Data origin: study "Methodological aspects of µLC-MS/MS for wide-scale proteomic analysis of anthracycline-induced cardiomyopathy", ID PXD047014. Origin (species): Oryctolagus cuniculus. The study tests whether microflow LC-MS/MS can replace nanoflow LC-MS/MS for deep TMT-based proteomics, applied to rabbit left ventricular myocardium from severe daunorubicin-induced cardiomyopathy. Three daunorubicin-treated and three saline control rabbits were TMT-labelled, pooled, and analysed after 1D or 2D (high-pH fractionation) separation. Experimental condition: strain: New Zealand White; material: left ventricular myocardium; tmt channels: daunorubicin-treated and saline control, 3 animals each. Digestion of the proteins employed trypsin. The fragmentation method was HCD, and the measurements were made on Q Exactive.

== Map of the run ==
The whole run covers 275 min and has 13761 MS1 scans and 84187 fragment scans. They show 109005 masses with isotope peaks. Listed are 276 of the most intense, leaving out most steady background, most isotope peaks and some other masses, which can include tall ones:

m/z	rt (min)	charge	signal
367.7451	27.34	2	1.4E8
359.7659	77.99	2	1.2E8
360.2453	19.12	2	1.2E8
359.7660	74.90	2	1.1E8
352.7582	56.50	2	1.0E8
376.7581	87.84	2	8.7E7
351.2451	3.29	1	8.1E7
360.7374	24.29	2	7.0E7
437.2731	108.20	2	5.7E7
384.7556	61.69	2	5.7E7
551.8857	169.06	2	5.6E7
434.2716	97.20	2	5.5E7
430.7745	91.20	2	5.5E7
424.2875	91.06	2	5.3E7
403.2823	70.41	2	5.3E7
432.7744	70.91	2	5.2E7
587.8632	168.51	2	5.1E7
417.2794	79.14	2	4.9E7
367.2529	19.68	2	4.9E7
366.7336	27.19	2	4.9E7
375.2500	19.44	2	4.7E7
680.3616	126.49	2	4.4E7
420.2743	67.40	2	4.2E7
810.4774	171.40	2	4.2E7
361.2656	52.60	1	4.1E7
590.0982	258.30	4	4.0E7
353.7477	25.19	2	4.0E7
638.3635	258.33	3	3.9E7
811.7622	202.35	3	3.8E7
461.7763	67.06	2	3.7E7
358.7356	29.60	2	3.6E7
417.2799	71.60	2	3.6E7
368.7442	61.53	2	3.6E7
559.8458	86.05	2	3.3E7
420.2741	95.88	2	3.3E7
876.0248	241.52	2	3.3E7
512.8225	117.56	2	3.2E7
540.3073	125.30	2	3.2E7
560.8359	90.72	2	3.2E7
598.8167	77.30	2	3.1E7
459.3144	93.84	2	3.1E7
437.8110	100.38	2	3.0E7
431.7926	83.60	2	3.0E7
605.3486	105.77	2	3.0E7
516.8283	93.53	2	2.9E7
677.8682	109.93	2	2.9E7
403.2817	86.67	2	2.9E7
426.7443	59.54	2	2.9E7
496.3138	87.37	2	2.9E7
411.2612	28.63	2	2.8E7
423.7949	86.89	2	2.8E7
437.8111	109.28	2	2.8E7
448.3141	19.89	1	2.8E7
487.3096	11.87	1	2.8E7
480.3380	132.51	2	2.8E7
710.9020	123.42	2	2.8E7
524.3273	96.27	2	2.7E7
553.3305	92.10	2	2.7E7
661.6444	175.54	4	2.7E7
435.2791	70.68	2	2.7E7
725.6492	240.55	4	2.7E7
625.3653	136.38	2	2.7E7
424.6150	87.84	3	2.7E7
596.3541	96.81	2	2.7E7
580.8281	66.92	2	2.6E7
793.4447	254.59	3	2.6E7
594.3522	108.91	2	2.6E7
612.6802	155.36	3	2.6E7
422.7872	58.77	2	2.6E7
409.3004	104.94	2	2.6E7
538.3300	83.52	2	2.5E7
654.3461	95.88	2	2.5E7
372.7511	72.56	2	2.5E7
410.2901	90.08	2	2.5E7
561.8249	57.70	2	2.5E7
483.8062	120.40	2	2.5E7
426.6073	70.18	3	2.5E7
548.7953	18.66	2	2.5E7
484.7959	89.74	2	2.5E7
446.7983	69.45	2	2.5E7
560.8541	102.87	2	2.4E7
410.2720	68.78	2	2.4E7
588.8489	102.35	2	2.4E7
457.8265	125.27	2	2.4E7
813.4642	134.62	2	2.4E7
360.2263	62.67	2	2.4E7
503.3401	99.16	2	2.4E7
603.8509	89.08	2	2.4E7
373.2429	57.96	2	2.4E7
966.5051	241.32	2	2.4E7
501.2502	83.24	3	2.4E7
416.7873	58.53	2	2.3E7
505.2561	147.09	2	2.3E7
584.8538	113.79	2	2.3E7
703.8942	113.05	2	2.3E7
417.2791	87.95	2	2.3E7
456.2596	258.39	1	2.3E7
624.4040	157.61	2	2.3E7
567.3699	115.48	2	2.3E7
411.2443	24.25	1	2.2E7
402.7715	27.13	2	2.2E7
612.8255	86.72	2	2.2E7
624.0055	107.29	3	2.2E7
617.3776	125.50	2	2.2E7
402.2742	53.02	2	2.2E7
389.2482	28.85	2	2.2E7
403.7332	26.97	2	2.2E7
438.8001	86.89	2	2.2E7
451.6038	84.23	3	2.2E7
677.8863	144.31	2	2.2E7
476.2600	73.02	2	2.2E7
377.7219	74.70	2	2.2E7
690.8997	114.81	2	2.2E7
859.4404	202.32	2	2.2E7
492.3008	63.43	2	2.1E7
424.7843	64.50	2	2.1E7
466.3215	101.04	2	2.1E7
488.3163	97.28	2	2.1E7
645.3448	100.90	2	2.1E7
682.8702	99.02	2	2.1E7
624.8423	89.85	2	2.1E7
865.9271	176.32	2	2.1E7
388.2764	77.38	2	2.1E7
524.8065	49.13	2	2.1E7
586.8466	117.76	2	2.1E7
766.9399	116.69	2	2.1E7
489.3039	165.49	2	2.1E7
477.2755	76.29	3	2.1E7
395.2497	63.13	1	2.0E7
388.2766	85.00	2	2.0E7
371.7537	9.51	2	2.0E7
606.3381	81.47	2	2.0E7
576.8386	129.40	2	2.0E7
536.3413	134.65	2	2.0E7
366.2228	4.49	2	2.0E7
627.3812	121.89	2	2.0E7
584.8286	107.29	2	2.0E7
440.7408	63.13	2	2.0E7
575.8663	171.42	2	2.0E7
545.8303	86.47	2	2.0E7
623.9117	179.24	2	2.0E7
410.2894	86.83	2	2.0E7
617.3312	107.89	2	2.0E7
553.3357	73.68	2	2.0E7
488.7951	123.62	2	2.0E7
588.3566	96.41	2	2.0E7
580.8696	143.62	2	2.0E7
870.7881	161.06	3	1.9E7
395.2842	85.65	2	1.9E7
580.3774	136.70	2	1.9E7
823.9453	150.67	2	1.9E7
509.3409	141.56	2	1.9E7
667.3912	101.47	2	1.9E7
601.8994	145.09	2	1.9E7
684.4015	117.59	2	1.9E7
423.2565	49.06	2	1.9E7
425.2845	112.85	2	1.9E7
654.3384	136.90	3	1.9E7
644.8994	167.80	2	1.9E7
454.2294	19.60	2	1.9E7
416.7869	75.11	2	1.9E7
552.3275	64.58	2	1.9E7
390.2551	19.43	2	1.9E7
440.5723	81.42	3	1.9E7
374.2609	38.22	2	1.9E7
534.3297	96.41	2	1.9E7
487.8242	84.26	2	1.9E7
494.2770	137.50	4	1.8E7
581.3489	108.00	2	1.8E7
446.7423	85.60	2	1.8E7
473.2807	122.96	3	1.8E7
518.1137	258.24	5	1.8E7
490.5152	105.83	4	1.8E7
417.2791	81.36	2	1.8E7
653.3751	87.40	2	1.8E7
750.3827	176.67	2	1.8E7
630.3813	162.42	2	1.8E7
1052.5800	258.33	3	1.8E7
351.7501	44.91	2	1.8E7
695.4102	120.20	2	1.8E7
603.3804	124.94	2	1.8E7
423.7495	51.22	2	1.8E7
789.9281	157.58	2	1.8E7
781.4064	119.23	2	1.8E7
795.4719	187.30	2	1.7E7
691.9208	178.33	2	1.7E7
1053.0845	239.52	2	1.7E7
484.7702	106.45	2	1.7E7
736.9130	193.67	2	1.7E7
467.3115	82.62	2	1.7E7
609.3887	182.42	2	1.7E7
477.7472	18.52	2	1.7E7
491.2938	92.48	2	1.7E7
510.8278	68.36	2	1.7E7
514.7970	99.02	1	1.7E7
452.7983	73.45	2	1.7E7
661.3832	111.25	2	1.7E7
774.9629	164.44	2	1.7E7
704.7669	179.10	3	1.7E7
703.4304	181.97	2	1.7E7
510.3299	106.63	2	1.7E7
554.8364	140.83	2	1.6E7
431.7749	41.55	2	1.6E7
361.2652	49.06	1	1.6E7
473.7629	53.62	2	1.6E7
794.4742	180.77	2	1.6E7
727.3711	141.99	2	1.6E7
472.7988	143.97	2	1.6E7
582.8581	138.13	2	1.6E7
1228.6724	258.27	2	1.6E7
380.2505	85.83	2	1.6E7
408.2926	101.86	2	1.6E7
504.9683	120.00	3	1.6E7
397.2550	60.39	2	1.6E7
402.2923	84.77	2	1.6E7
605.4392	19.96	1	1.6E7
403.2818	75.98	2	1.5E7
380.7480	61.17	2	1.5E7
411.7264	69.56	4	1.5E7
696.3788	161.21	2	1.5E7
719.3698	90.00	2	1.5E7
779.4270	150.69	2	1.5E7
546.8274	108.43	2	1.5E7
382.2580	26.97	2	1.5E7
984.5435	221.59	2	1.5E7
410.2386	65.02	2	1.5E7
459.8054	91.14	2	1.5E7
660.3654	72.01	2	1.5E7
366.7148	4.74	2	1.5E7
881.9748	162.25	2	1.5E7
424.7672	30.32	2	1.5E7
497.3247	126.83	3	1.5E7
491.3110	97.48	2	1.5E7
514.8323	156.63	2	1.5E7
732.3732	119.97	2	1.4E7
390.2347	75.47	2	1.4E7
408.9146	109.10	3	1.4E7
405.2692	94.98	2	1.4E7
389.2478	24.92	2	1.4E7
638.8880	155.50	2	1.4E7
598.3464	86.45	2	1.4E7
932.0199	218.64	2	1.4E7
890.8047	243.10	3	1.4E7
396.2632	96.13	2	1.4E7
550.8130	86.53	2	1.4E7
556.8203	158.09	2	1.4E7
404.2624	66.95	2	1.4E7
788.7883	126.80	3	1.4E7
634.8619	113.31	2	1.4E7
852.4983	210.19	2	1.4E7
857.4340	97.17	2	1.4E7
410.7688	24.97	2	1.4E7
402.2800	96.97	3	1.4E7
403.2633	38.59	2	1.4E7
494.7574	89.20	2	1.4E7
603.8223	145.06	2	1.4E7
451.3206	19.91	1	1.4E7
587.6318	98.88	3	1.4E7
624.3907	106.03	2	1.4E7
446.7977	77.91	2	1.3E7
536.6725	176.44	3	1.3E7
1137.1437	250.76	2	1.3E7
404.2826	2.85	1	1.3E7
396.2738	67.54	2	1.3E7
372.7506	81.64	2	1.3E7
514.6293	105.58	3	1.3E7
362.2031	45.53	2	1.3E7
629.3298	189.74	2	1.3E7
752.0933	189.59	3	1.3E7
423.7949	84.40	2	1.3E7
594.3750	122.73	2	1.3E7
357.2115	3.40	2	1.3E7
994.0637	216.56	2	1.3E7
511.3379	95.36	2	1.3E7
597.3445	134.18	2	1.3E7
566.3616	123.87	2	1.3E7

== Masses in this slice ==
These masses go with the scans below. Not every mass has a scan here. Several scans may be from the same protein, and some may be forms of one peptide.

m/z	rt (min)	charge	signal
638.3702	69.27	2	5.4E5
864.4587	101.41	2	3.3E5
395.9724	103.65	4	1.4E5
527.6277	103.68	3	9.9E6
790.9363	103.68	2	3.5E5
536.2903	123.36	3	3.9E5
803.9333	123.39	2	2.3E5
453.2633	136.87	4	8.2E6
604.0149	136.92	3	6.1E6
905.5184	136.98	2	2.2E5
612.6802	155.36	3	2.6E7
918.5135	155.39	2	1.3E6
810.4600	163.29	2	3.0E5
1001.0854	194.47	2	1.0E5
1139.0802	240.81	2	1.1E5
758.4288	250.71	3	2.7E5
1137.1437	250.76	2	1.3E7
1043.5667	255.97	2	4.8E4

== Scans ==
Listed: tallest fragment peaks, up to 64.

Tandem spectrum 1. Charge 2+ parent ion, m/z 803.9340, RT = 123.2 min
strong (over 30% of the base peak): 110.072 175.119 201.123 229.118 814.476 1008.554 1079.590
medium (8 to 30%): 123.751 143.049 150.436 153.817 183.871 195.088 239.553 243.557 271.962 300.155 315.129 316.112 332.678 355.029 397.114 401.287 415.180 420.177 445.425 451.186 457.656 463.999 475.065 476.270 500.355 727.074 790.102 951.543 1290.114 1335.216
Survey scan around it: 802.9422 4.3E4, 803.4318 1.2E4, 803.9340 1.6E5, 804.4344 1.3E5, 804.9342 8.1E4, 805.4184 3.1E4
Matches: {"VEADLAGHGQEVLIR": "85%", "VEADIAGHGQEVLIR": "15%"}
I/L variants: identical fragment masses.
Annotated peaks under the best match:
| m/z | ion |
|---|---|
| 229.12 | b2 |
| 201.12 | a2 |
| 814.48 | y7 |
| 175.12 | y1 |
| 1008.55 | y9 |
| 1079.59 | y10 |
| 110.07 | imm H |
| 415.18 | b4 |
| 300.16 | b3 |
| 195.09 | int. GH |
| 476.27 | y8++ |
| 316.11 | int. EAD |
| 951.54 | y8 |
| 500.36 | y4 |
| 315.13 | int. GQE |
| 401.29 | y3 |

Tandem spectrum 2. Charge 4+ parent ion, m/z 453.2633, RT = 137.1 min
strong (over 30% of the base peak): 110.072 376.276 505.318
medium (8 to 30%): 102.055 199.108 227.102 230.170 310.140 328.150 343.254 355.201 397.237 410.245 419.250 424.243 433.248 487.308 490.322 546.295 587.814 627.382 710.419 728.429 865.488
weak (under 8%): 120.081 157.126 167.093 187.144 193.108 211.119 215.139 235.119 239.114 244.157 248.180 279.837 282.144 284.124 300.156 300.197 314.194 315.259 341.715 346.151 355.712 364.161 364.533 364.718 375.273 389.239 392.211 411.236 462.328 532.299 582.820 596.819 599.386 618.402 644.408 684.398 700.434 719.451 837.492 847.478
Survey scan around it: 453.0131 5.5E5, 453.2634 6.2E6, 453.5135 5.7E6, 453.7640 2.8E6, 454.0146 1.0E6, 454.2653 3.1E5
Matches: {"[TMT6plex]-LFHTHPETLEK[TMT6plex]": "99%"}
Annotated peaks:
| m/z | ion |
|---|---|
| 110.07 | imm H |
| 505.32 | y2 |
| 376.28 | y1 |
| 230.17 | whole tag |
| 227.10 | int. PE |
| 728.43 | b4 |
| 490.32 | b2 |
| 433.25 | b5++ |
| 310.14 | int. PET-H2O |
| 102.06 | imm E |
| 627.38 | b3 |
| 199.11 | int. PE-CO |
| 487.31 | y2-H2O |
| 343.25 | b1 |
| 710.42 | b4-H2O |
| 865.49 | b5 |
| 328.15 | int. PET |
| 424.24 | b5-H2O++ |
| 546.30 | b7++ |
| 587.81 | b8-H2O++ |
| 187.14 | int. TL-CO |
| 211.12 | int. HT-CO |
| 618.40 | y3 |
| 244.16 | y2-H2O++ |
| 837.49 | a5 |
| 239.11 | int. HT |
| 315.26 | a1 |
| 314.19 | b3++ |
| 355.71 | b4-H2O++ |
| 599.39 | a3 |
| 700.43 | a4 |
| 235.12 | int. HP |
| 364.72 | b4++ |
| 120.08 | imm F |
| 462.33 | a2 |
| 719.45 | y4 |
| 847.48 | b5-H2O |
| 364.53 | b7+++ |
| 346.15 | int. HPE-H2O |
| 596.82 | b8++ |
| 215.14 | int. TL |
| 364.16 | int. HPE |

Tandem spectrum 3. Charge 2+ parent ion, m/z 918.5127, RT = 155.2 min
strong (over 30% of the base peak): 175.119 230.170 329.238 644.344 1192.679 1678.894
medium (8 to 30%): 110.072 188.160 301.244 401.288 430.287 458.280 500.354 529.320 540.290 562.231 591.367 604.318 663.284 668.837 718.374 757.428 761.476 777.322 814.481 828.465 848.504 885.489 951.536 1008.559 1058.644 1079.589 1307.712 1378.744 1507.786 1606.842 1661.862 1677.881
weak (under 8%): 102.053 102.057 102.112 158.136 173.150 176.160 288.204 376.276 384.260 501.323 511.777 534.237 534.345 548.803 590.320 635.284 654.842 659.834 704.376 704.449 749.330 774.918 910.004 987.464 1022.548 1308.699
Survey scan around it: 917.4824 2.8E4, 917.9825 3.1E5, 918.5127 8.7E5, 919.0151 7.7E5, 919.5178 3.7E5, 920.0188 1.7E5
Against scan 1, the neutral mass is about 229.16 Da heavier. Recurring here: scan 1's y1, y3, y4, y7, y8 and y9. Moved by the same mass: that scan's b2 to 458.28, b3 to 529.32, b4 to 644.34.
Matches: {"[TMT6plex]-VEADLAGHGQEVLIR": "90%", "[TMT6plex]-VEADIAGHGQEVLIR": "5%"}
I/L variants: identical fragment masses.
Annotated peaks under the best match:
| m/z | ion |
|---|---|
| 230.17 | whole tag |
| 644.34 | b4 |
| 175.12 | y1 |
| 1192.68 | y11 |
| 329.24 | b1 |
| 458.28 | b2 |
| 668.84 | b11++ |
| 301.24 | a1 |
| 1507.79 | y14 |
| 110.07 | imm H |
| 885.49 | b7 |
| 828.47 | b6 |
| 757.43 | b5 |
| 500.35 | y4 |
| 1378.74 | y13 |
| 814.48 | y7 |
| 718.37 | b12++ |
| 1008.56 | y9 |
| 604.32 | b10++ |
| 1307.71 | y12 |
| 951.54 | y8 |
| 401.29 | y3 |
| 430.29 | a2 |
| 540.29 | b9++ |
| 529.32 | b3 |
| 659.83 | b11-H2O++ |
| 102.06 | imm E |
| 774.92 | b13++ |
| 511.78 | b8++ |
| 1022.55 | b8 |
| 910.00 | parent-NH3++ |
| 288.20 | y2 |
| 384.26 | y3-NH3 |
| 501.32 | a3 |

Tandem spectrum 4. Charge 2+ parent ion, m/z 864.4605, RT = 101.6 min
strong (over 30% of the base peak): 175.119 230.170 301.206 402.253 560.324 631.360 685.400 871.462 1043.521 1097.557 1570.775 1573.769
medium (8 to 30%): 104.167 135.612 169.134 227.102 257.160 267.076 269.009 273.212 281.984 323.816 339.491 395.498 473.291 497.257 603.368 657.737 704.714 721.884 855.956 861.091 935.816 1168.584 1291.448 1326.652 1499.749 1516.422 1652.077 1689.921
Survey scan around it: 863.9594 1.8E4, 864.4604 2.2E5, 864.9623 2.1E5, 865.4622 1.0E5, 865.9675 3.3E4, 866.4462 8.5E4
Matches: {"[TMT6plex]-ATASAPEGEPVSQVR": "98%"}
Annotated peaks:
| m/z | ion |
|---|---|
| 631.36 | b5 |
| 230.17 | whole tag |
| 685.40 | y6 |
| 560.32 | b4 |
| 301.21 | b1 |
| 1097.56 | y10 |
| 402.25 | b2 |
| 175.12 | y1 |
| 871.46 | y8 |
| 1043.52 | b9 |
| 273.21 | a1 |
| 1168.58 | y11 |
| 257.16 | y2-NH3 |
| 473.29 | b3 |
| 603.37 | a5 |
| 227.10 | int. PE |

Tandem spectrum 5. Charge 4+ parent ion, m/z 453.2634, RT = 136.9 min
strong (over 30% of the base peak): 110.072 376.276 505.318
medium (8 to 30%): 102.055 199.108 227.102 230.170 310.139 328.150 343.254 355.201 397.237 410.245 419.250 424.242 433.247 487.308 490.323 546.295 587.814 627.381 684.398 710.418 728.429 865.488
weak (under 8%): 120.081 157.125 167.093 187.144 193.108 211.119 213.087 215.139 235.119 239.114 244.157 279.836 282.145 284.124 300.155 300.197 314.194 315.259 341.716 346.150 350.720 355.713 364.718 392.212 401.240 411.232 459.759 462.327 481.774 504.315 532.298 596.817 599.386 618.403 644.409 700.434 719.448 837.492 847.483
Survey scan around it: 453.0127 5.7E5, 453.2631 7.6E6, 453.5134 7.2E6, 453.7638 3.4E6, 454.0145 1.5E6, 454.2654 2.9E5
The same precursor as scan 2 and at about the same time. Recurring here: that scan's b5, b5++, b7++, b8++, y1, y2, y3 and y4.
Matches: {"[TMT6plex]-LFHTHPETLEK[TMT6plex]": "99%"}
Annotated peaks:
| m/z | ion |
|---|---|
| 110.07 | imm H |
| 376.28 | y1 |
| 505.32 | y2 |
| 230.17 | whole tag |
| 728.43 | b4 |
| 227.10 | int. PE |
| 490.32 | b2 |
| 487.31 | y2-H2O |
| 310.14 | int. PET-H2O |
| 433.25 | b5++ |
| 102.06 | imm E |
| 627.38 | b3 |
| 199.11 | int. PE-CO |
| 343.25 | b1 |
| 710.42 | b4-H2O |
| 587.81 | b8-H2O++ |
| 865.49 | b5 |
| 328.15 | int. PET |
| 424.24 | b5-H2O++ |
| 546.30 | b7++ |
| 364.72 | b4++ |
| 355.71 | b4-H2O++ |
| 618.40 | y3 |
| 244.16 | y2-H2O++ |
| 187.14 | int. TL-CO |
| 211.12 | int. HT-CO |
| 599.39 | a3 |
| 315.26 | a1 |
| 837.49 | a5 |
| 120.08 | imm F |
| 314.19 | b3++ |
| 235.12 | int. HP |
| 239.11 | int. HT |
| 700.43 | a4 |
| 462.33 | a2 |
| 719.45 | y4 |
| 847.48 | b5-H2O |
| 596.82 | b8++ |
| 481.77 | b6++ |
| 215.14 | int. TL |

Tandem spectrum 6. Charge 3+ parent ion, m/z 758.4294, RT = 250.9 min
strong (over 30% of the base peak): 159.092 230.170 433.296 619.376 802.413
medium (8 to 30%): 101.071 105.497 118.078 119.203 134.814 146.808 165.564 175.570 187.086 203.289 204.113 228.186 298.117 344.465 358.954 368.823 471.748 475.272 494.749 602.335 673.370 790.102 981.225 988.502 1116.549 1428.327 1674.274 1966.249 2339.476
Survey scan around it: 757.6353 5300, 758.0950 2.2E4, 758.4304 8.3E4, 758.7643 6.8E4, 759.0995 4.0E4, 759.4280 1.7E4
Matches: {"[TMT6plex]-GLSDAEWQLVLNVWGK[TMT6plex]": "90%"}
Annotated peaks:
| m/z | ion |
|---|---|
| 802.41 | b6 |
| 159.09 | imm W |
| 619.38 | y3 |
| 433.30 | y2 |
| 230.17 | whole tag |
| 602.34 | b4 |
| 673.37 | b5 |
| 1116.55 | b8 |
| 101.07 | imm Q |

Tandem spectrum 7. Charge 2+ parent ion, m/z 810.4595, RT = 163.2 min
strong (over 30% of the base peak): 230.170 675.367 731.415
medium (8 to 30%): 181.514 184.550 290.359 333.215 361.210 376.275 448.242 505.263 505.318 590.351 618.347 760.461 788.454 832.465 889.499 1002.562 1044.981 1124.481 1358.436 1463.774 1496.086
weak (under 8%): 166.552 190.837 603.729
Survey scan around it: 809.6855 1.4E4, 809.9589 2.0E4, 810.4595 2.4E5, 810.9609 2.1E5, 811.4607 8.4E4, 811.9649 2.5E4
Matches: {"[TMT6plex]-MSGLGLTPEEK[TMT6plex]": "99%"}
Annotated peaks:
| m/z | ion |
|---|---|
| 230.17 | whole tag |
| 731.42 | y4 |
| 675.37 | b5 |
| 361.21 | b1 |
| 376.28 | y1 |
| 889.50 | b7 |
| 505.32 | y2 |
| 505.26 | b3 |
| 448.24 | b2 |
| 832.47 | y5 |
| 333.22 | a1 |
| 590.35 | a4 |
| 1002.56 | y7 |
| 618.35 | b4 |
| 760.46 | a6 |
| 788.45 | b6 |

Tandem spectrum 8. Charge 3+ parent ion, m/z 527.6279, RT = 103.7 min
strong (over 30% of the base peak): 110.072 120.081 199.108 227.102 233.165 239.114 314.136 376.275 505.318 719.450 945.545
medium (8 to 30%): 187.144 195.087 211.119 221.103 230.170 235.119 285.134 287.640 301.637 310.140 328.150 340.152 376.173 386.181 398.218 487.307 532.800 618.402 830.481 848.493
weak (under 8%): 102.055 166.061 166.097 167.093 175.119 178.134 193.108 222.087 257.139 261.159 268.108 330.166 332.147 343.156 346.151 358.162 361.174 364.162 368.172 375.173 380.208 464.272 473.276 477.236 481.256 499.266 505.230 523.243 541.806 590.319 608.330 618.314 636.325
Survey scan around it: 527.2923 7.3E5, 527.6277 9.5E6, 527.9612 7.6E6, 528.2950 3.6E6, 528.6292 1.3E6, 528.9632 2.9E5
Against scan 2, the neutral mass is about 229.16 Da lighter. Shared peaks include scan 2's y1, y2, y3 and y4. Moved by the same mass: scan 2's b2 to 261.16, b3 to 398.22, b4 to 499.27, b5 to 636.33.
Matches: {"LFHTHPETLEK[TMT6plex]": "99%"}
Annotated peaks:
| m/z | ion |
|---|---|
| 120.08 | imm F |
| 110.07 | imm H |
| 505.32 | y2 |
| 376.28 | y1 |
| 239.11 | int. HT |
| 719.45 | y4 |
| 945.55 | y6 |
| 199.11 | int. PE-CO |
| 227.10 | int. PE |
| 233.17 | a2 |
| 230.17 | whole tag |
| 618.40 | y3 |
| 285.13 | int. FH |
| 328.15 | int. PET |
| 221.10 | int. HT-H2O |
| 398.22 | b3 |
| 848.49 | y5 |
| 376.17 | int. HTH |
| 235.12 | int. HP |
| 211.12 | int. HT-CO |
| 487.31 | y2-H2O |
| 310.14 | int. PET-H2O |
| 386.18 | int. FHT |
| 532.80 | y7-H2O++ |
| 830.48 | y5-H2O |
| 608.33 | a5 |
| 481.26 | b4-H2O |
| 464.27 | y6-H2O++ |
| 636.33 | b5 |
| 380.21 | b3-H2O |
| 346.15 | int. HPE-H2O |
| 368.17 | int. FHT-H2O |
| 499.27 | b4 |
| 358.16 | int. HTH-H2O |
| 257.14 | int. FH-CO |
| 523.24 | int. FHTH |
| 473.28 | y6++ |
| 364.16 | int. HPE |
| 102.06 | imm E |
| 618.31 | b5-H2O |
| 261.16 | b2 |
| 541.81 | y7++ |

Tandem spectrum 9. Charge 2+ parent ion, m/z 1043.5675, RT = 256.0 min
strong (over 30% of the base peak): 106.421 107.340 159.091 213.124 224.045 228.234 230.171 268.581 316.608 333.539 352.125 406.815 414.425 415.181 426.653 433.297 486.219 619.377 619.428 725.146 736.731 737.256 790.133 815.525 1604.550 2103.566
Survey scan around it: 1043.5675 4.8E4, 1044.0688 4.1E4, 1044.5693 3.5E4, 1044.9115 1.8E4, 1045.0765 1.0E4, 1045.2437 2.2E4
Relative to scan 6, this peptide measures about 187.15 Da lighter. Shared peaks include scan 6's y2 and y3. Moved by the same mass: that scan's b4 to 415.18, b5 to 486.22.
Matches: {"[Acetyl]-GLSDAEWQLVLNVWGK[TMT6plex]": "90%"}
Annotated peaks:
| m/z | ion |
|---|---|
| 213.12 | b2 |
| 486.22 | b5 |
| 159.09 | imm W |
| 415.18 | b4 |
| 619.38 | y3 |
| 230.17 | whole tag |
| 433.30 | y2 |

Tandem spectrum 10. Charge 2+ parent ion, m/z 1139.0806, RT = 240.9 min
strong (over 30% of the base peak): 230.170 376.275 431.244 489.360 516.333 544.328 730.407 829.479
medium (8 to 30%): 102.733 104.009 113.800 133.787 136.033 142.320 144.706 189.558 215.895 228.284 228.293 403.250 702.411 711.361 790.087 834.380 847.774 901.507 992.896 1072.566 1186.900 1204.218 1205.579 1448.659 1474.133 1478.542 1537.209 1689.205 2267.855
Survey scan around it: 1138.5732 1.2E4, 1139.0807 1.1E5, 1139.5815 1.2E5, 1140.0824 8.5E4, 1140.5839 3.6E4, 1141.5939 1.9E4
Matches: {"[TMT6plex]-SNIWVAGDAAC[Methylthio]FYDIK[TMT6plex]": "90%"}
Annotated peaks:
| m/z | ion |
|---|---|
| 431.24 | b2 |
| 230.17 | whole tag |
| 516.33 | a3 |
| 544.33 | b3 |
| 489.36 | y2 |
| 730.41 | b4 |
| 376.28 | y1 |
| 829.48 | b5 |
| 403.25 | a2 |
| 1072.57 | b8 |
| 1448.66 | y11 |
| 1205.58 | y8 |
| 702.41 | a4 |

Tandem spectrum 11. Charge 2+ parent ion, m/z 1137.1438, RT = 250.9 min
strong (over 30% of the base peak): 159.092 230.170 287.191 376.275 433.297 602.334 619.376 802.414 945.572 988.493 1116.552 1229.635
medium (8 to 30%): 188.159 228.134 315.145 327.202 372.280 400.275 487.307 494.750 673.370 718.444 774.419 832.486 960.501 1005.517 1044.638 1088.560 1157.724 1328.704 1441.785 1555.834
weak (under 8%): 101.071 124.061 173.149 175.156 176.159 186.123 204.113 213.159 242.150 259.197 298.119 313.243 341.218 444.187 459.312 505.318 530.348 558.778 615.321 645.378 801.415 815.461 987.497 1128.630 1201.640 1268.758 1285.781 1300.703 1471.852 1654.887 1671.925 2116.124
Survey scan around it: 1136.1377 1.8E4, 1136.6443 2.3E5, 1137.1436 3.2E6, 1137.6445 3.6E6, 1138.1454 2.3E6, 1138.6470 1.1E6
Same neutral mass as scan 6, at another charge and at about the same time. Shared peaks include scan 6's b4, b5, b6, b8, y2 and y3.
Matches: {"[TMT6plex]-GLSDAEWQLVLNVWGK[TMT6plex]": "99%"}
Annotated peaks:
| m/z | ion |
|---|---|
| 230.17 | whole tag |
| 602.33 | b4 |
| 802.41 | b6 |
| 433.30 | y2 |
| 619.38 | y3 |
| 1116.55 | b8 |
| 159.09 | imm W |
| 1229.64 | b9 |
| 376.28 | y1 |
| 988.49 | b7 |
| 945.57 | y6 |
| 287.19 | b1 |
| 1328.70 | b10 |
| 832.49 | y5 |
| 400.28 | b2 |
| 673.37 | b5 |
| 718.44 | y4 |
| 774.42 | a6 |
| 372.28 | a2 |
| 315.15 | int. WQ |
| 1044.64 | y7 |
| 487.31 | b3 |
| 1088.56 | a8 |
| 960.50 | a7 |
| 228.13 | int. LN |
| 1157.72 | y8 |
| 327.20 | int. VLN |
| 1441.79 | b11 |
| 1555.83 | b12 |
| 259.20 | a1 |
| 101.07 | imm Q |
| 213.16 | int. LV |
| 645.38 | a5 |
| 1201.64 | a9 |
| 1268.76 | y9-NH3 |
| 444.19 | int. EWQ |
| 815.46 | y5-NH3 |
| 459.31 | a3 |
| 1471.85 | y10 |
| 1654.89 | b13 |
| 1128.63 | parent-NH3++ |
| 1300.70 | a10 |
| 341.22 | int. QLV |
| 1285.78 | y9 |
| 242.15 | int. QL |

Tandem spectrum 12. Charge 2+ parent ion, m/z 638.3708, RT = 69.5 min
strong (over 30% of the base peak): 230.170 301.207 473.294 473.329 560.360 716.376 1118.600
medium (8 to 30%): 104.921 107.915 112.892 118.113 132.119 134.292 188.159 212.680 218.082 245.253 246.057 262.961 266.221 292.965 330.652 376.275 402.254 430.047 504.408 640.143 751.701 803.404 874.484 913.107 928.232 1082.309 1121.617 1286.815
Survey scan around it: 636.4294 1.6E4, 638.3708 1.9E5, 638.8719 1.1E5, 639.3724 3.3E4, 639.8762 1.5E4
Matches: {"[TMT6plex]-ATAQDSPK[TMT6plex]": "99%"}
Annotated peaks:
| m/z | ion |
|---|---|
| 230.17 | whole tag |
| 716.38 | b5 |
| 473.33 | y2 |
| 560.36 | y3 |
| 301.21 | b1 |
| 473.29 | b3 |
| 376.28 | y1 |
| 803.40 | b6 |
| 874.48 | y6 |
| 402.25 | b2 |

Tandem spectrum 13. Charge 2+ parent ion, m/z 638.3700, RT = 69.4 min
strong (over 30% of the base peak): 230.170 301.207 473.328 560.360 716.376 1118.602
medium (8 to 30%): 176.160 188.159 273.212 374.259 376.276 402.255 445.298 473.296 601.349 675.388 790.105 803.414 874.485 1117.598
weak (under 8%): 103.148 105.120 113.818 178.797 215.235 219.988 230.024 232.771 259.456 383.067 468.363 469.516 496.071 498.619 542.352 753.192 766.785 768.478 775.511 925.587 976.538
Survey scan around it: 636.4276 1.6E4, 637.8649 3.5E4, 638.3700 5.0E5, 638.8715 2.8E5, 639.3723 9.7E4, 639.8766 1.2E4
The same precursor as scan 12 and at about the same time. The peaks in common include scan 12's b2, b3, b5, b6, y1, y2, y3 and y6.
Matches: {"[TMT6plex]-ATAQDSPK[TMT6plex]": "99%"}
Annotated peaks:
| m/z | ion |
|---|---|
| 230.17 | whole tag |
| 473.33 | y2 |
| 560.36 | y3 |
| 716.38 | b5 |
| 301.21 | b1 |
| 376.28 | y1 |
| 273.21 | a1 |
| 402.26 | b2 |
| 601.35 | b4 |
| 675.39 | y4 |
| 473.30 | b3 |
| 803.41 | b6 |
| 445.30 | a3 |
| 874.49 | y6 |
| 374.26 | a2 |
| 542.35 | y3-H2O |

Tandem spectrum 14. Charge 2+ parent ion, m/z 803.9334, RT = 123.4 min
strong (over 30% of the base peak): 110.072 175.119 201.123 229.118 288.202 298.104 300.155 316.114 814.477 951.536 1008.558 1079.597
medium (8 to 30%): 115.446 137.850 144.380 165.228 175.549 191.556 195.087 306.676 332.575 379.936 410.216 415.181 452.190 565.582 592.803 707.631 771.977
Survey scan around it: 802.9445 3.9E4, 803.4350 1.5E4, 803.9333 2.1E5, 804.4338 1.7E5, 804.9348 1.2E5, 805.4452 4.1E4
Same precursor as scan 1 and at about the same time. Recurring here: scan 1's b2, b3, b4, y1, y7, y8, y9 and y10.
Matches: {"VEADLAGHGQEVLIR": "85%", "VEADIAGHGQEVLIR": "15%"}
I/L variants: identical fragment masses.
Annotated peaks under the best match:
| m/z | ion |
|---|---|
| 229.12 | b2 |
| 201.12 | a2 |
| 110.07 | imm H |
| 175.12 | y1 |
| 1008.56 | y9 |
| 1079.60 | y10 |
| 814.48 | y7 |
| 288.20 | y2 |
| 300.16 | b3 |
| 951.54 | y8 |
| 316.11 | int. EAD |
| 298.10 | int. EAD-H2O |
| 195.09 | int. GH |
| 415.18 | b4 |
| 452.19 | int. HGQE |

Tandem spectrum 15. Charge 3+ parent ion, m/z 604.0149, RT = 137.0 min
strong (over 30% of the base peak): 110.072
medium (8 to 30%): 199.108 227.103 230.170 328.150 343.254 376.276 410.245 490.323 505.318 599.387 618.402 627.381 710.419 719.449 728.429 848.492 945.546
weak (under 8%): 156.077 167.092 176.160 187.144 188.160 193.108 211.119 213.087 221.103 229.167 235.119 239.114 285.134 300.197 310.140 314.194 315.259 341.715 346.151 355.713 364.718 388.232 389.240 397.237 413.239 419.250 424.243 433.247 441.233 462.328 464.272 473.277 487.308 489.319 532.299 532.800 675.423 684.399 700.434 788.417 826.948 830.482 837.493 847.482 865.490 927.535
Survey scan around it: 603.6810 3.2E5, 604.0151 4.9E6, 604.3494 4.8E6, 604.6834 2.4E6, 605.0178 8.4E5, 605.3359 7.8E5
The same neutral mass as scan 2, in a different charge state and at about the same time. Shared peaks include that scan's b4, b4++, b5, b5++, y1, y2, y3 and y4.
Matches: {"[TMT6plex]-LFHTHPETLEK[TMT6plex]": "99%"}
Annotated peaks:
| m/z | ion |
|---|---|
| 110.07 | imm H |
| 230.17 | whole tag |
| 490.32 | b2 |
| 945.55 | y6 |
| 505.32 | y2 |
| 719.45 | y4 |
| 376.28 | y1 |
| 343.25 | b1 |
| 627.38 | b3 |
| 199.11 | int. PE-CO |
| 227.10 | int. PE |
| 710.42 | b4-H2O |
| 728.43 | b4 |
| 848.49 | y5 |
| 618.40 | y3 |
| 599.39 | a3 |
| 328.15 | int. PET |
| 315.26 | a1 |
| 211.12 | int. HT-CO |
| 700.43 | a4 |
| 314.19 | b3++ |
| 364.72 | b4++ |
| 837.49 | a5 |
| 532.80 | y7-H2O++ |
| 310.14 | int. PET-H2O |
| 462.33 | a2 |
| 235.12 | int. HP |
| 355.71 | b4-H2O++ |
| 433.25 | b5++ |
| 865.49 | b5 |
| 239.11 | int. HT |
| 473.28 | y6++ |
| 830.48 | y5-H2O |
| 424.24 | b5-H2O++ |
| 927.54 | y6-H2O |
| 487.31 | y2-H2O |
| 221.10 | int. HT-H2O |
| 847.48 | b5-H2O |
| 285.13 | int. FH |
| 464.27 | y6-H2O++ |
| 441.23 | int. PETL |

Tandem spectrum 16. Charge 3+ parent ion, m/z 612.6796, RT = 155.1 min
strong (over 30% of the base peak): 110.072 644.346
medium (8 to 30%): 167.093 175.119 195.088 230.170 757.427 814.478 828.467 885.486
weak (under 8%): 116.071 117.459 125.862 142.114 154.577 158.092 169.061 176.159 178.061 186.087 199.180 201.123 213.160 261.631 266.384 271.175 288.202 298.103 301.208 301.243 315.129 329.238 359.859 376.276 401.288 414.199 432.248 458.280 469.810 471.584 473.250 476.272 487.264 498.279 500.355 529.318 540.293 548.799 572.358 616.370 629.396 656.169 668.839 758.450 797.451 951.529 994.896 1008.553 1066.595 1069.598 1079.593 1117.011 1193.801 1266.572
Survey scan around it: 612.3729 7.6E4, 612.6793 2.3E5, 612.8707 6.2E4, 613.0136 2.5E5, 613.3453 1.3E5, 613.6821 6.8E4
Same neutral mass as scan 3, at another charge and at about the same time. The peaks in common include that scan's b11++, y1, y2, y3, y4, y7, y8 and y9.
Matches: {"[TMT6plex]-VEADLAGHGQEVLIR": "90%", "[TMT6plex]-VEADIAGHGQEVLIR": "5%"}
I/L variants: identical fragment masses.
Annotated peaks under the best match:
| m/z | ion |
|---|---|
| 110.07 | imm H |
| 644.35 | b4 |
| 814.48 | y7 |
| 175.12 | y1 |
| 885.49 | b7 |
| 230.17 | whole tag |
| 757.43 | b5 |
| 167.09 | int. GH-CO |
| 195.09 | int. GH |
| 828.47 | b6 |
| 476.27 | y8++ |
| 529.32 | b3 |
| 1008.55 | y9 |
| 458.28 | b2 |
| 500.36 | y4 |
| 629.40 | y5 |
| 951.53 | y8 |
| 329.24 | b1 |
| 186.09 | int. GQ |
| 315.13 | int. GQE |
| 158.09 | y1-NH3 |
| 1079.59 | y10 |
| 668.84 | b11++ |
| 301.24 | a1 |
| 414.20 | int. GQEV |
| 401.29 | y3 |
| 213.16 | int. VL |
| 288.20 | y2 |
| 797.45 | y7-NH3 |
| 271.18 | y2-NH3 |

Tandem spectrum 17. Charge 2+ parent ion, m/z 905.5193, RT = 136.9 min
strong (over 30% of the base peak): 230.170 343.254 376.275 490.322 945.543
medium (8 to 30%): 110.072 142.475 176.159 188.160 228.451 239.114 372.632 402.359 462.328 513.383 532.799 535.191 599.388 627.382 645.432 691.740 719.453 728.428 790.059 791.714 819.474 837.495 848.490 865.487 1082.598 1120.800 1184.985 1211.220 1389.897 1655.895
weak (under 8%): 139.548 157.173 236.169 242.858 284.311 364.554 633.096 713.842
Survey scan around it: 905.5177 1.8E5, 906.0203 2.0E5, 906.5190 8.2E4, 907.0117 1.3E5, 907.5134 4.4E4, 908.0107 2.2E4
The same neutral mass as scan 2, in a different charge state and at about the same time. Shared peaks include that scan's b1, b2, b3, b4, b5, y1 and y4.
Matches: {"[TMT6plex]-LFHTHPETLEK[TMT6plex]": "99%"}
Annotated peaks:
| m/z | ion |
|---|---|
| 230.17 | whole tag |
| 945.54 | y6 |
| 490.32 | b2 |
| 343.25 | b1 |
| 376.28 | y1 |
| 728.43 | b4 |
| 599.39 | a3 |
| 627.38 | b3 |
| 865.49 | b5 |
| 532.80 | y7-H2O++ |
| 239.11 | int. HT |
| 110.07 | imm H |
| 719.45 | y4 |
| 1082.60 | y7 |
| 837.50 | a5 |
| 462.33 | a2 |
| 848.49 | y5 |

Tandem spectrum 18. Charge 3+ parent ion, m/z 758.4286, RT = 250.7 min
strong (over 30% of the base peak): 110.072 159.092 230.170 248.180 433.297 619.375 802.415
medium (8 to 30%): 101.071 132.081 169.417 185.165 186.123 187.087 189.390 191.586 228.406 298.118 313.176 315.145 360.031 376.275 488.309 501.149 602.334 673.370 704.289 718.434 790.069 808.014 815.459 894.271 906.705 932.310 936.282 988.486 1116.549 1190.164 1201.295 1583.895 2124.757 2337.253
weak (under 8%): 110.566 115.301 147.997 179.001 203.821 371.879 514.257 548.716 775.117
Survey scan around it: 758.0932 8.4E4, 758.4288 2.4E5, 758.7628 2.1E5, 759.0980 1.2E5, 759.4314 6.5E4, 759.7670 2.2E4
The same precursor as scan 6 and at about the same time. Shared peaks include scan 6's b4, b5, b6, b8, y2 and y3.
Matches: {"[TMT6plex]-GLSDAEWQLVLNVWGK[TMT6plex]": "99%"}
Annotated peaks:
| m/z | ion |
|---|---|
| 159.09 | imm W |
| 802.42 | b6 |
| 619.38 | y3 |
| 433.30 | y2 |
| 230.17 | whole tag |
| 376.28 | y1 |
| 315.15 | int. WQ |
| 718.43 | y4 |
| 1116.55 | b8 |
| 988.49 | b7 |
| 673.37 | b5 |
| 101.07 | imm Q |
| 602.33 | b4 |
| 815.46 | y5-NH3 |

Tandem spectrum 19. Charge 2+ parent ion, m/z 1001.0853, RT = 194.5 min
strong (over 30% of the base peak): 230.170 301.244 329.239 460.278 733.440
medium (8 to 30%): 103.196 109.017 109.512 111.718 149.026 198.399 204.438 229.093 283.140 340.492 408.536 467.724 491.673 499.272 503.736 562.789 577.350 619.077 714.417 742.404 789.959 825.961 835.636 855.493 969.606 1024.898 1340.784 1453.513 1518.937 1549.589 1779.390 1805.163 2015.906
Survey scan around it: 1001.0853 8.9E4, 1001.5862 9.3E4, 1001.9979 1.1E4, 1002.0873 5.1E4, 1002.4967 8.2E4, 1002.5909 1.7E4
Matches: {"[TMT6plex]-VMPNAIVQSVGVSGGK[TMT6plex]": "90%"}
Annotated peaks:
| m/z | ion |
|---|---|
| 230.17 | whole tag |
| 329.24 | b1 |
| 460.28 | b2 |
| 733.44 | y6 |
| 301.24 | a1 |
| 855.49 | b6 |
| 714.42 | a5 |
| 577.35 | y4 |
| 742.40 | b5 |
| 283.14 | int. PNA |

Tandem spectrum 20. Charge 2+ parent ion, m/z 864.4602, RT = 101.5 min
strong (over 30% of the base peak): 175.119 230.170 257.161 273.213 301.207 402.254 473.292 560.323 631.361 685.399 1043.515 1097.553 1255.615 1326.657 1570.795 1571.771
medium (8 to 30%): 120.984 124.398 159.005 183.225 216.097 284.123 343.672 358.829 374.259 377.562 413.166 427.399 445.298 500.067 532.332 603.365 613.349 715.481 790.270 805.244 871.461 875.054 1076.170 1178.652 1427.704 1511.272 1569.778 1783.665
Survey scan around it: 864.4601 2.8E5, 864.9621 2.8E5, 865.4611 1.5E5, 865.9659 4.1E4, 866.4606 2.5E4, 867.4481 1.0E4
The same precursor as scan 4 and at about the same time. Shared peaks include scan 4's b3, b4, b5, b9, y1, y6, y8 and y10.
Matches: {"[TMT6plex]-ATASAPEGEPVSQVR": "99%"}
Annotated peaks:
| m/z | ion |
|---|---|
| 230.17 | whole tag |
| 685.40 | y6 |
| 631.36 | b5 |
| 560.32 | b4 |
| 301.21 | b1 |
| 175.12 | y1 |
| 1097.55 | y10 |
| 1043.52 | b9 |
| 402.25 | b2 |
| 1255.62 | y12 |
| 473.29 | b3 |
| 273.21 | a1 |
| 1326.66 | b12 |
| 257.16 | y2-NH3 |
| 603.37 | a5 |
| 871.46 | y8 |
| 445.30 | a3 |
| 532.33 | a4 |
| 284.12 | int. PEG |
| 1427.70 | y14 |
| 413.17 | int. PEGE |
| 613.35 | b5-H2O |
| 216.10 | int. SQ |
| 374.26 | a2 |

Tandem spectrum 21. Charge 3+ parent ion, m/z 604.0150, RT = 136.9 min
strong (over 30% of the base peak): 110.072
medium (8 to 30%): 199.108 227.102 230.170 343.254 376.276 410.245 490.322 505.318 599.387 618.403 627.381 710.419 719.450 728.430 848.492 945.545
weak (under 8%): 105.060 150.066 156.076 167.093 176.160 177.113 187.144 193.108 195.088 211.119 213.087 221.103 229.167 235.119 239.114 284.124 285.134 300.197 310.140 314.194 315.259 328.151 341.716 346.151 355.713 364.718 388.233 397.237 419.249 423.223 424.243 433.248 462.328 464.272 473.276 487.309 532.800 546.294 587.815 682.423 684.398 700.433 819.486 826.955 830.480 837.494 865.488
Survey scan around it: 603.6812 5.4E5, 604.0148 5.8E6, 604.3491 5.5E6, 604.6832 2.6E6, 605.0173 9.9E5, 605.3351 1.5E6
Same precursor as scan 15 and at about the same time. Shared peaks include that scan's b5++, y1, y2, y3, y4, y5, y6 and y6++.
Matches: {"[TMT6plex]-LFHTHPETLEK[TMT6plex]": "99%"}
Annotated peaks:
| m/z | ion |
|---|---|
| 110.07 | imm H |
| 230.17 | whole tag |
| 490.32 | b2 |
| 945.55 | y6 |
| 627.38 | b3 |
| 719.45 | y4 |
| 376.28 | y1 |
| 227.10 | int. PE |
| 505.32 | y2 |
| 199.11 | int. PE-CO |
| 343.25 | b1 |
| 710.42 | b4-H2O |
| 728.43 | b4 |
| 618.40 | y3 |
| 848.49 | y5 |
| 599.39 | a3 |
| 328.15 | int. PET |
| 355.71 | b4-H2O++ |
| 211.12 | int. HT-CO |
| 315.26 | a1 |
| 700.43 | a4 |
| 837.49 | a5 |
| 235.12 | int. HP |
| 239.11 | int. HT |
| 532.80 | y7-H2O++ |
| 314.19 | b3++ |
| 310.14 | int. PET-H2O |
| 462.33 | a2 |
| 364.72 | b4++ |
| 285.13 | int. FH |
| 830.48 | y5-H2O |
| 865.49 | b5 |
| 433.25 | b5++ |
| 473.28 | y6++ |
| 587.82 | b8-H2O++ |
| 487.31 | y2-H2O |
| 464.27 | y6-H2O++ |
| 546.29 | b7++ |
| 221.10 | int. HT-H2O |
| 424.24 | b5-H2O++ |

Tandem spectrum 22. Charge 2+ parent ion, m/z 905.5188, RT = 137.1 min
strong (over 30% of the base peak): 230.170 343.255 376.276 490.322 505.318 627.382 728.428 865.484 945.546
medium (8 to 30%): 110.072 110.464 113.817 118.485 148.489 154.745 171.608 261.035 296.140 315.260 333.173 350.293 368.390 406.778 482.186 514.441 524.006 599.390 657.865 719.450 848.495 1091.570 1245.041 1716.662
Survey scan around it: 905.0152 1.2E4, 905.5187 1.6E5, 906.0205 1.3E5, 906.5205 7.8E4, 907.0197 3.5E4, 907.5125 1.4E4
Same neutral mass as scan 21, at another charge and at about the same time. Recurring here: that scan's b3, b4, b5, y1, y2, y4, y5 and y6.
Matches: {"[TMT6plex]-LFHTHPETLEK[TMT6plex]": "99%"}
Annotated peaks:
| m/z | ion |
|---|---|
| 945.55 | y6 |
| 230.17 | whole tag |
| 376.28 | y1 |
| 627.38 | b3 |
| 343.26 | b1 |
| 490.32 | b2 |
| 505.32 | y2 |
| 865.48 | b5 |
| 728.43 | b4 |
| 315.26 | a1 |
| 110.07 | imm H |
| 719.45 | y4 |
| 848.50 | y5 |
| 599.39 | a3 |

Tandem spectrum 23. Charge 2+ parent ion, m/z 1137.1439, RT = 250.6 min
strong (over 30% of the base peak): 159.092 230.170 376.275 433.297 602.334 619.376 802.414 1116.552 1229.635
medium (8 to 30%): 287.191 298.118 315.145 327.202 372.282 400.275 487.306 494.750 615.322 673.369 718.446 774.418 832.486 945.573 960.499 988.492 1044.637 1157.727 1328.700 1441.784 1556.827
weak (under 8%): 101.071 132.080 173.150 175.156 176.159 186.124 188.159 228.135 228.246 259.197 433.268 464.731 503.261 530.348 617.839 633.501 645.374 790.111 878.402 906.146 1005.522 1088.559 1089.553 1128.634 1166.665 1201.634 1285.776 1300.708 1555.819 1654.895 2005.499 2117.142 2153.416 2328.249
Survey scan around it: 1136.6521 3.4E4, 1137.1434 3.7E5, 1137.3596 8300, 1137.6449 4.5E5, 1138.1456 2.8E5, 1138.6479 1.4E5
Same precursor as scan 11 and at about the same time. Shared peaks include that scan's y2, y3, y4, y5, y6, y7, y8 and y9.
Matches: {"[TMT6plex]-GLSDAEWQLVLNVWGK[TMT6plex]": "99%"}
Annotated peaks:
| m/z | ion |
|---|---|
| 230.17 | whole tag |
| 602.33 | b4 |
| 802.41 | b6 |
| 433.30 | y2 |
| 619.38 | y3 |
| 1116.55 | b8 |
| 159.09 | imm W |
| 376.28 | y1 |
| 1229.64 | b9 |
| 673.37 | b5 |
| 1328.70 | b10 |
| 945.57 | y6 |
| 832.49 | y5 |
| 287.19 | b1 |
| 988.49 | b7 |
| 400.28 | b2 |
| 774.42 | a6 |
| 372.28 | a2 |
| 718.45 | y4 |
| 487.31 | b3 |
| 960.50 | a7 |
| 315.15 | int. WQ |
| 1441.78 | b11 |
| 1044.64 | y7 |
| 327.20 | int. VLN |
| 1157.73 | y8 |
| 1556.83 | b12 iso1 |
| 1555.82 | b12 |
| 1128.63 | parent-NH3++ |
| 259.20 | a1 |
| 1654.90 | b13 |
| 1285.78 | y9 |
| 1300.71 | a10 |
| 1201.63 | a9 |
| 1088.56 | a8 |
| 228.14 | int. LN |
| 645.37 | a5 |
| 101.07 | imm Q |

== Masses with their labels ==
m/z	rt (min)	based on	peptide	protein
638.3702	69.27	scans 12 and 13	[TMT6plex]-ATAQDSPK[TMT6plex]	AIFM1
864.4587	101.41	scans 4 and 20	[TMT6plex]-ATASAPEGEPVSQVR	AIFM1
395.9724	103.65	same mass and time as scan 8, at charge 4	LFHTHPETLEK[TMT6plex]	MB
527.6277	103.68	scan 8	LFHTHPETLEK[TMT6plex]	MB
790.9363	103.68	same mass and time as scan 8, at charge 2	LFHTHPETLEK[TMT6plex]	MB
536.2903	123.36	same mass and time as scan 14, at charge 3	VEADLAGHGQEVLIR	MB
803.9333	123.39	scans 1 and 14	VEADLAGHGQEVLIR	MB
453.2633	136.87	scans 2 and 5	[TMT6plex]-LFHTHPETLEK[TMT6plex]	MB
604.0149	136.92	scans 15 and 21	[TMT6plex]-LFHTHPETLEK[TMT6plex]	MB
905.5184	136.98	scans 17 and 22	[TMT6plex]-LFHTHPETLEK[TMT6plex]	MB
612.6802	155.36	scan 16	[TMT6plex]-VEADLAGHGQEVLIR	MB
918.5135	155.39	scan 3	[TMT6plex]-VEADLAGHGQEVLIR	MB
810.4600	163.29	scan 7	[TMT6plex]-MSGLGLTPEEK[TMT6plex]	AIFM1
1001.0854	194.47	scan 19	[TMT6plex]-VMPNAIVQSVGVSGGK[TMT6plex]	AIFM1
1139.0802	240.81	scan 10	[TMT6plex]-SNIWVAGDAAC[Methylthio]FYDIK[TMT6plex]	AIFM1
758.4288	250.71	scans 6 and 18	[TMT6plex]-GLSDAEWQLVLNVWGK[TMT6plex]	MB
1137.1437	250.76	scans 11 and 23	[TMT6plex]-GLSDAEWQLVLNVWGK[TMT6plex]	MB
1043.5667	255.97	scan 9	[Acetyl]-GLSDAEWQLVLNVWGK[TMT6plex]	MB

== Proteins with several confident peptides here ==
- Scans 1, 2, 3, 5, 6, 8, 9, 11, 14, 15, 16, 17, 18, 21, 22 and 23: 3 peptides of Myoglobin (MB, P02170). These scans cover residues 2-43 of its 154 residues.
- Scans 4, 7, 10, 12, 13, 19 and 20: 5 peptides of Apoptosis-inducing factor 1, mitochondrial (AIFM1, G1SIM3). These scans cover residues 99-109, 113-127, 363-378, 431-446 and 511-518 of its 613 residues.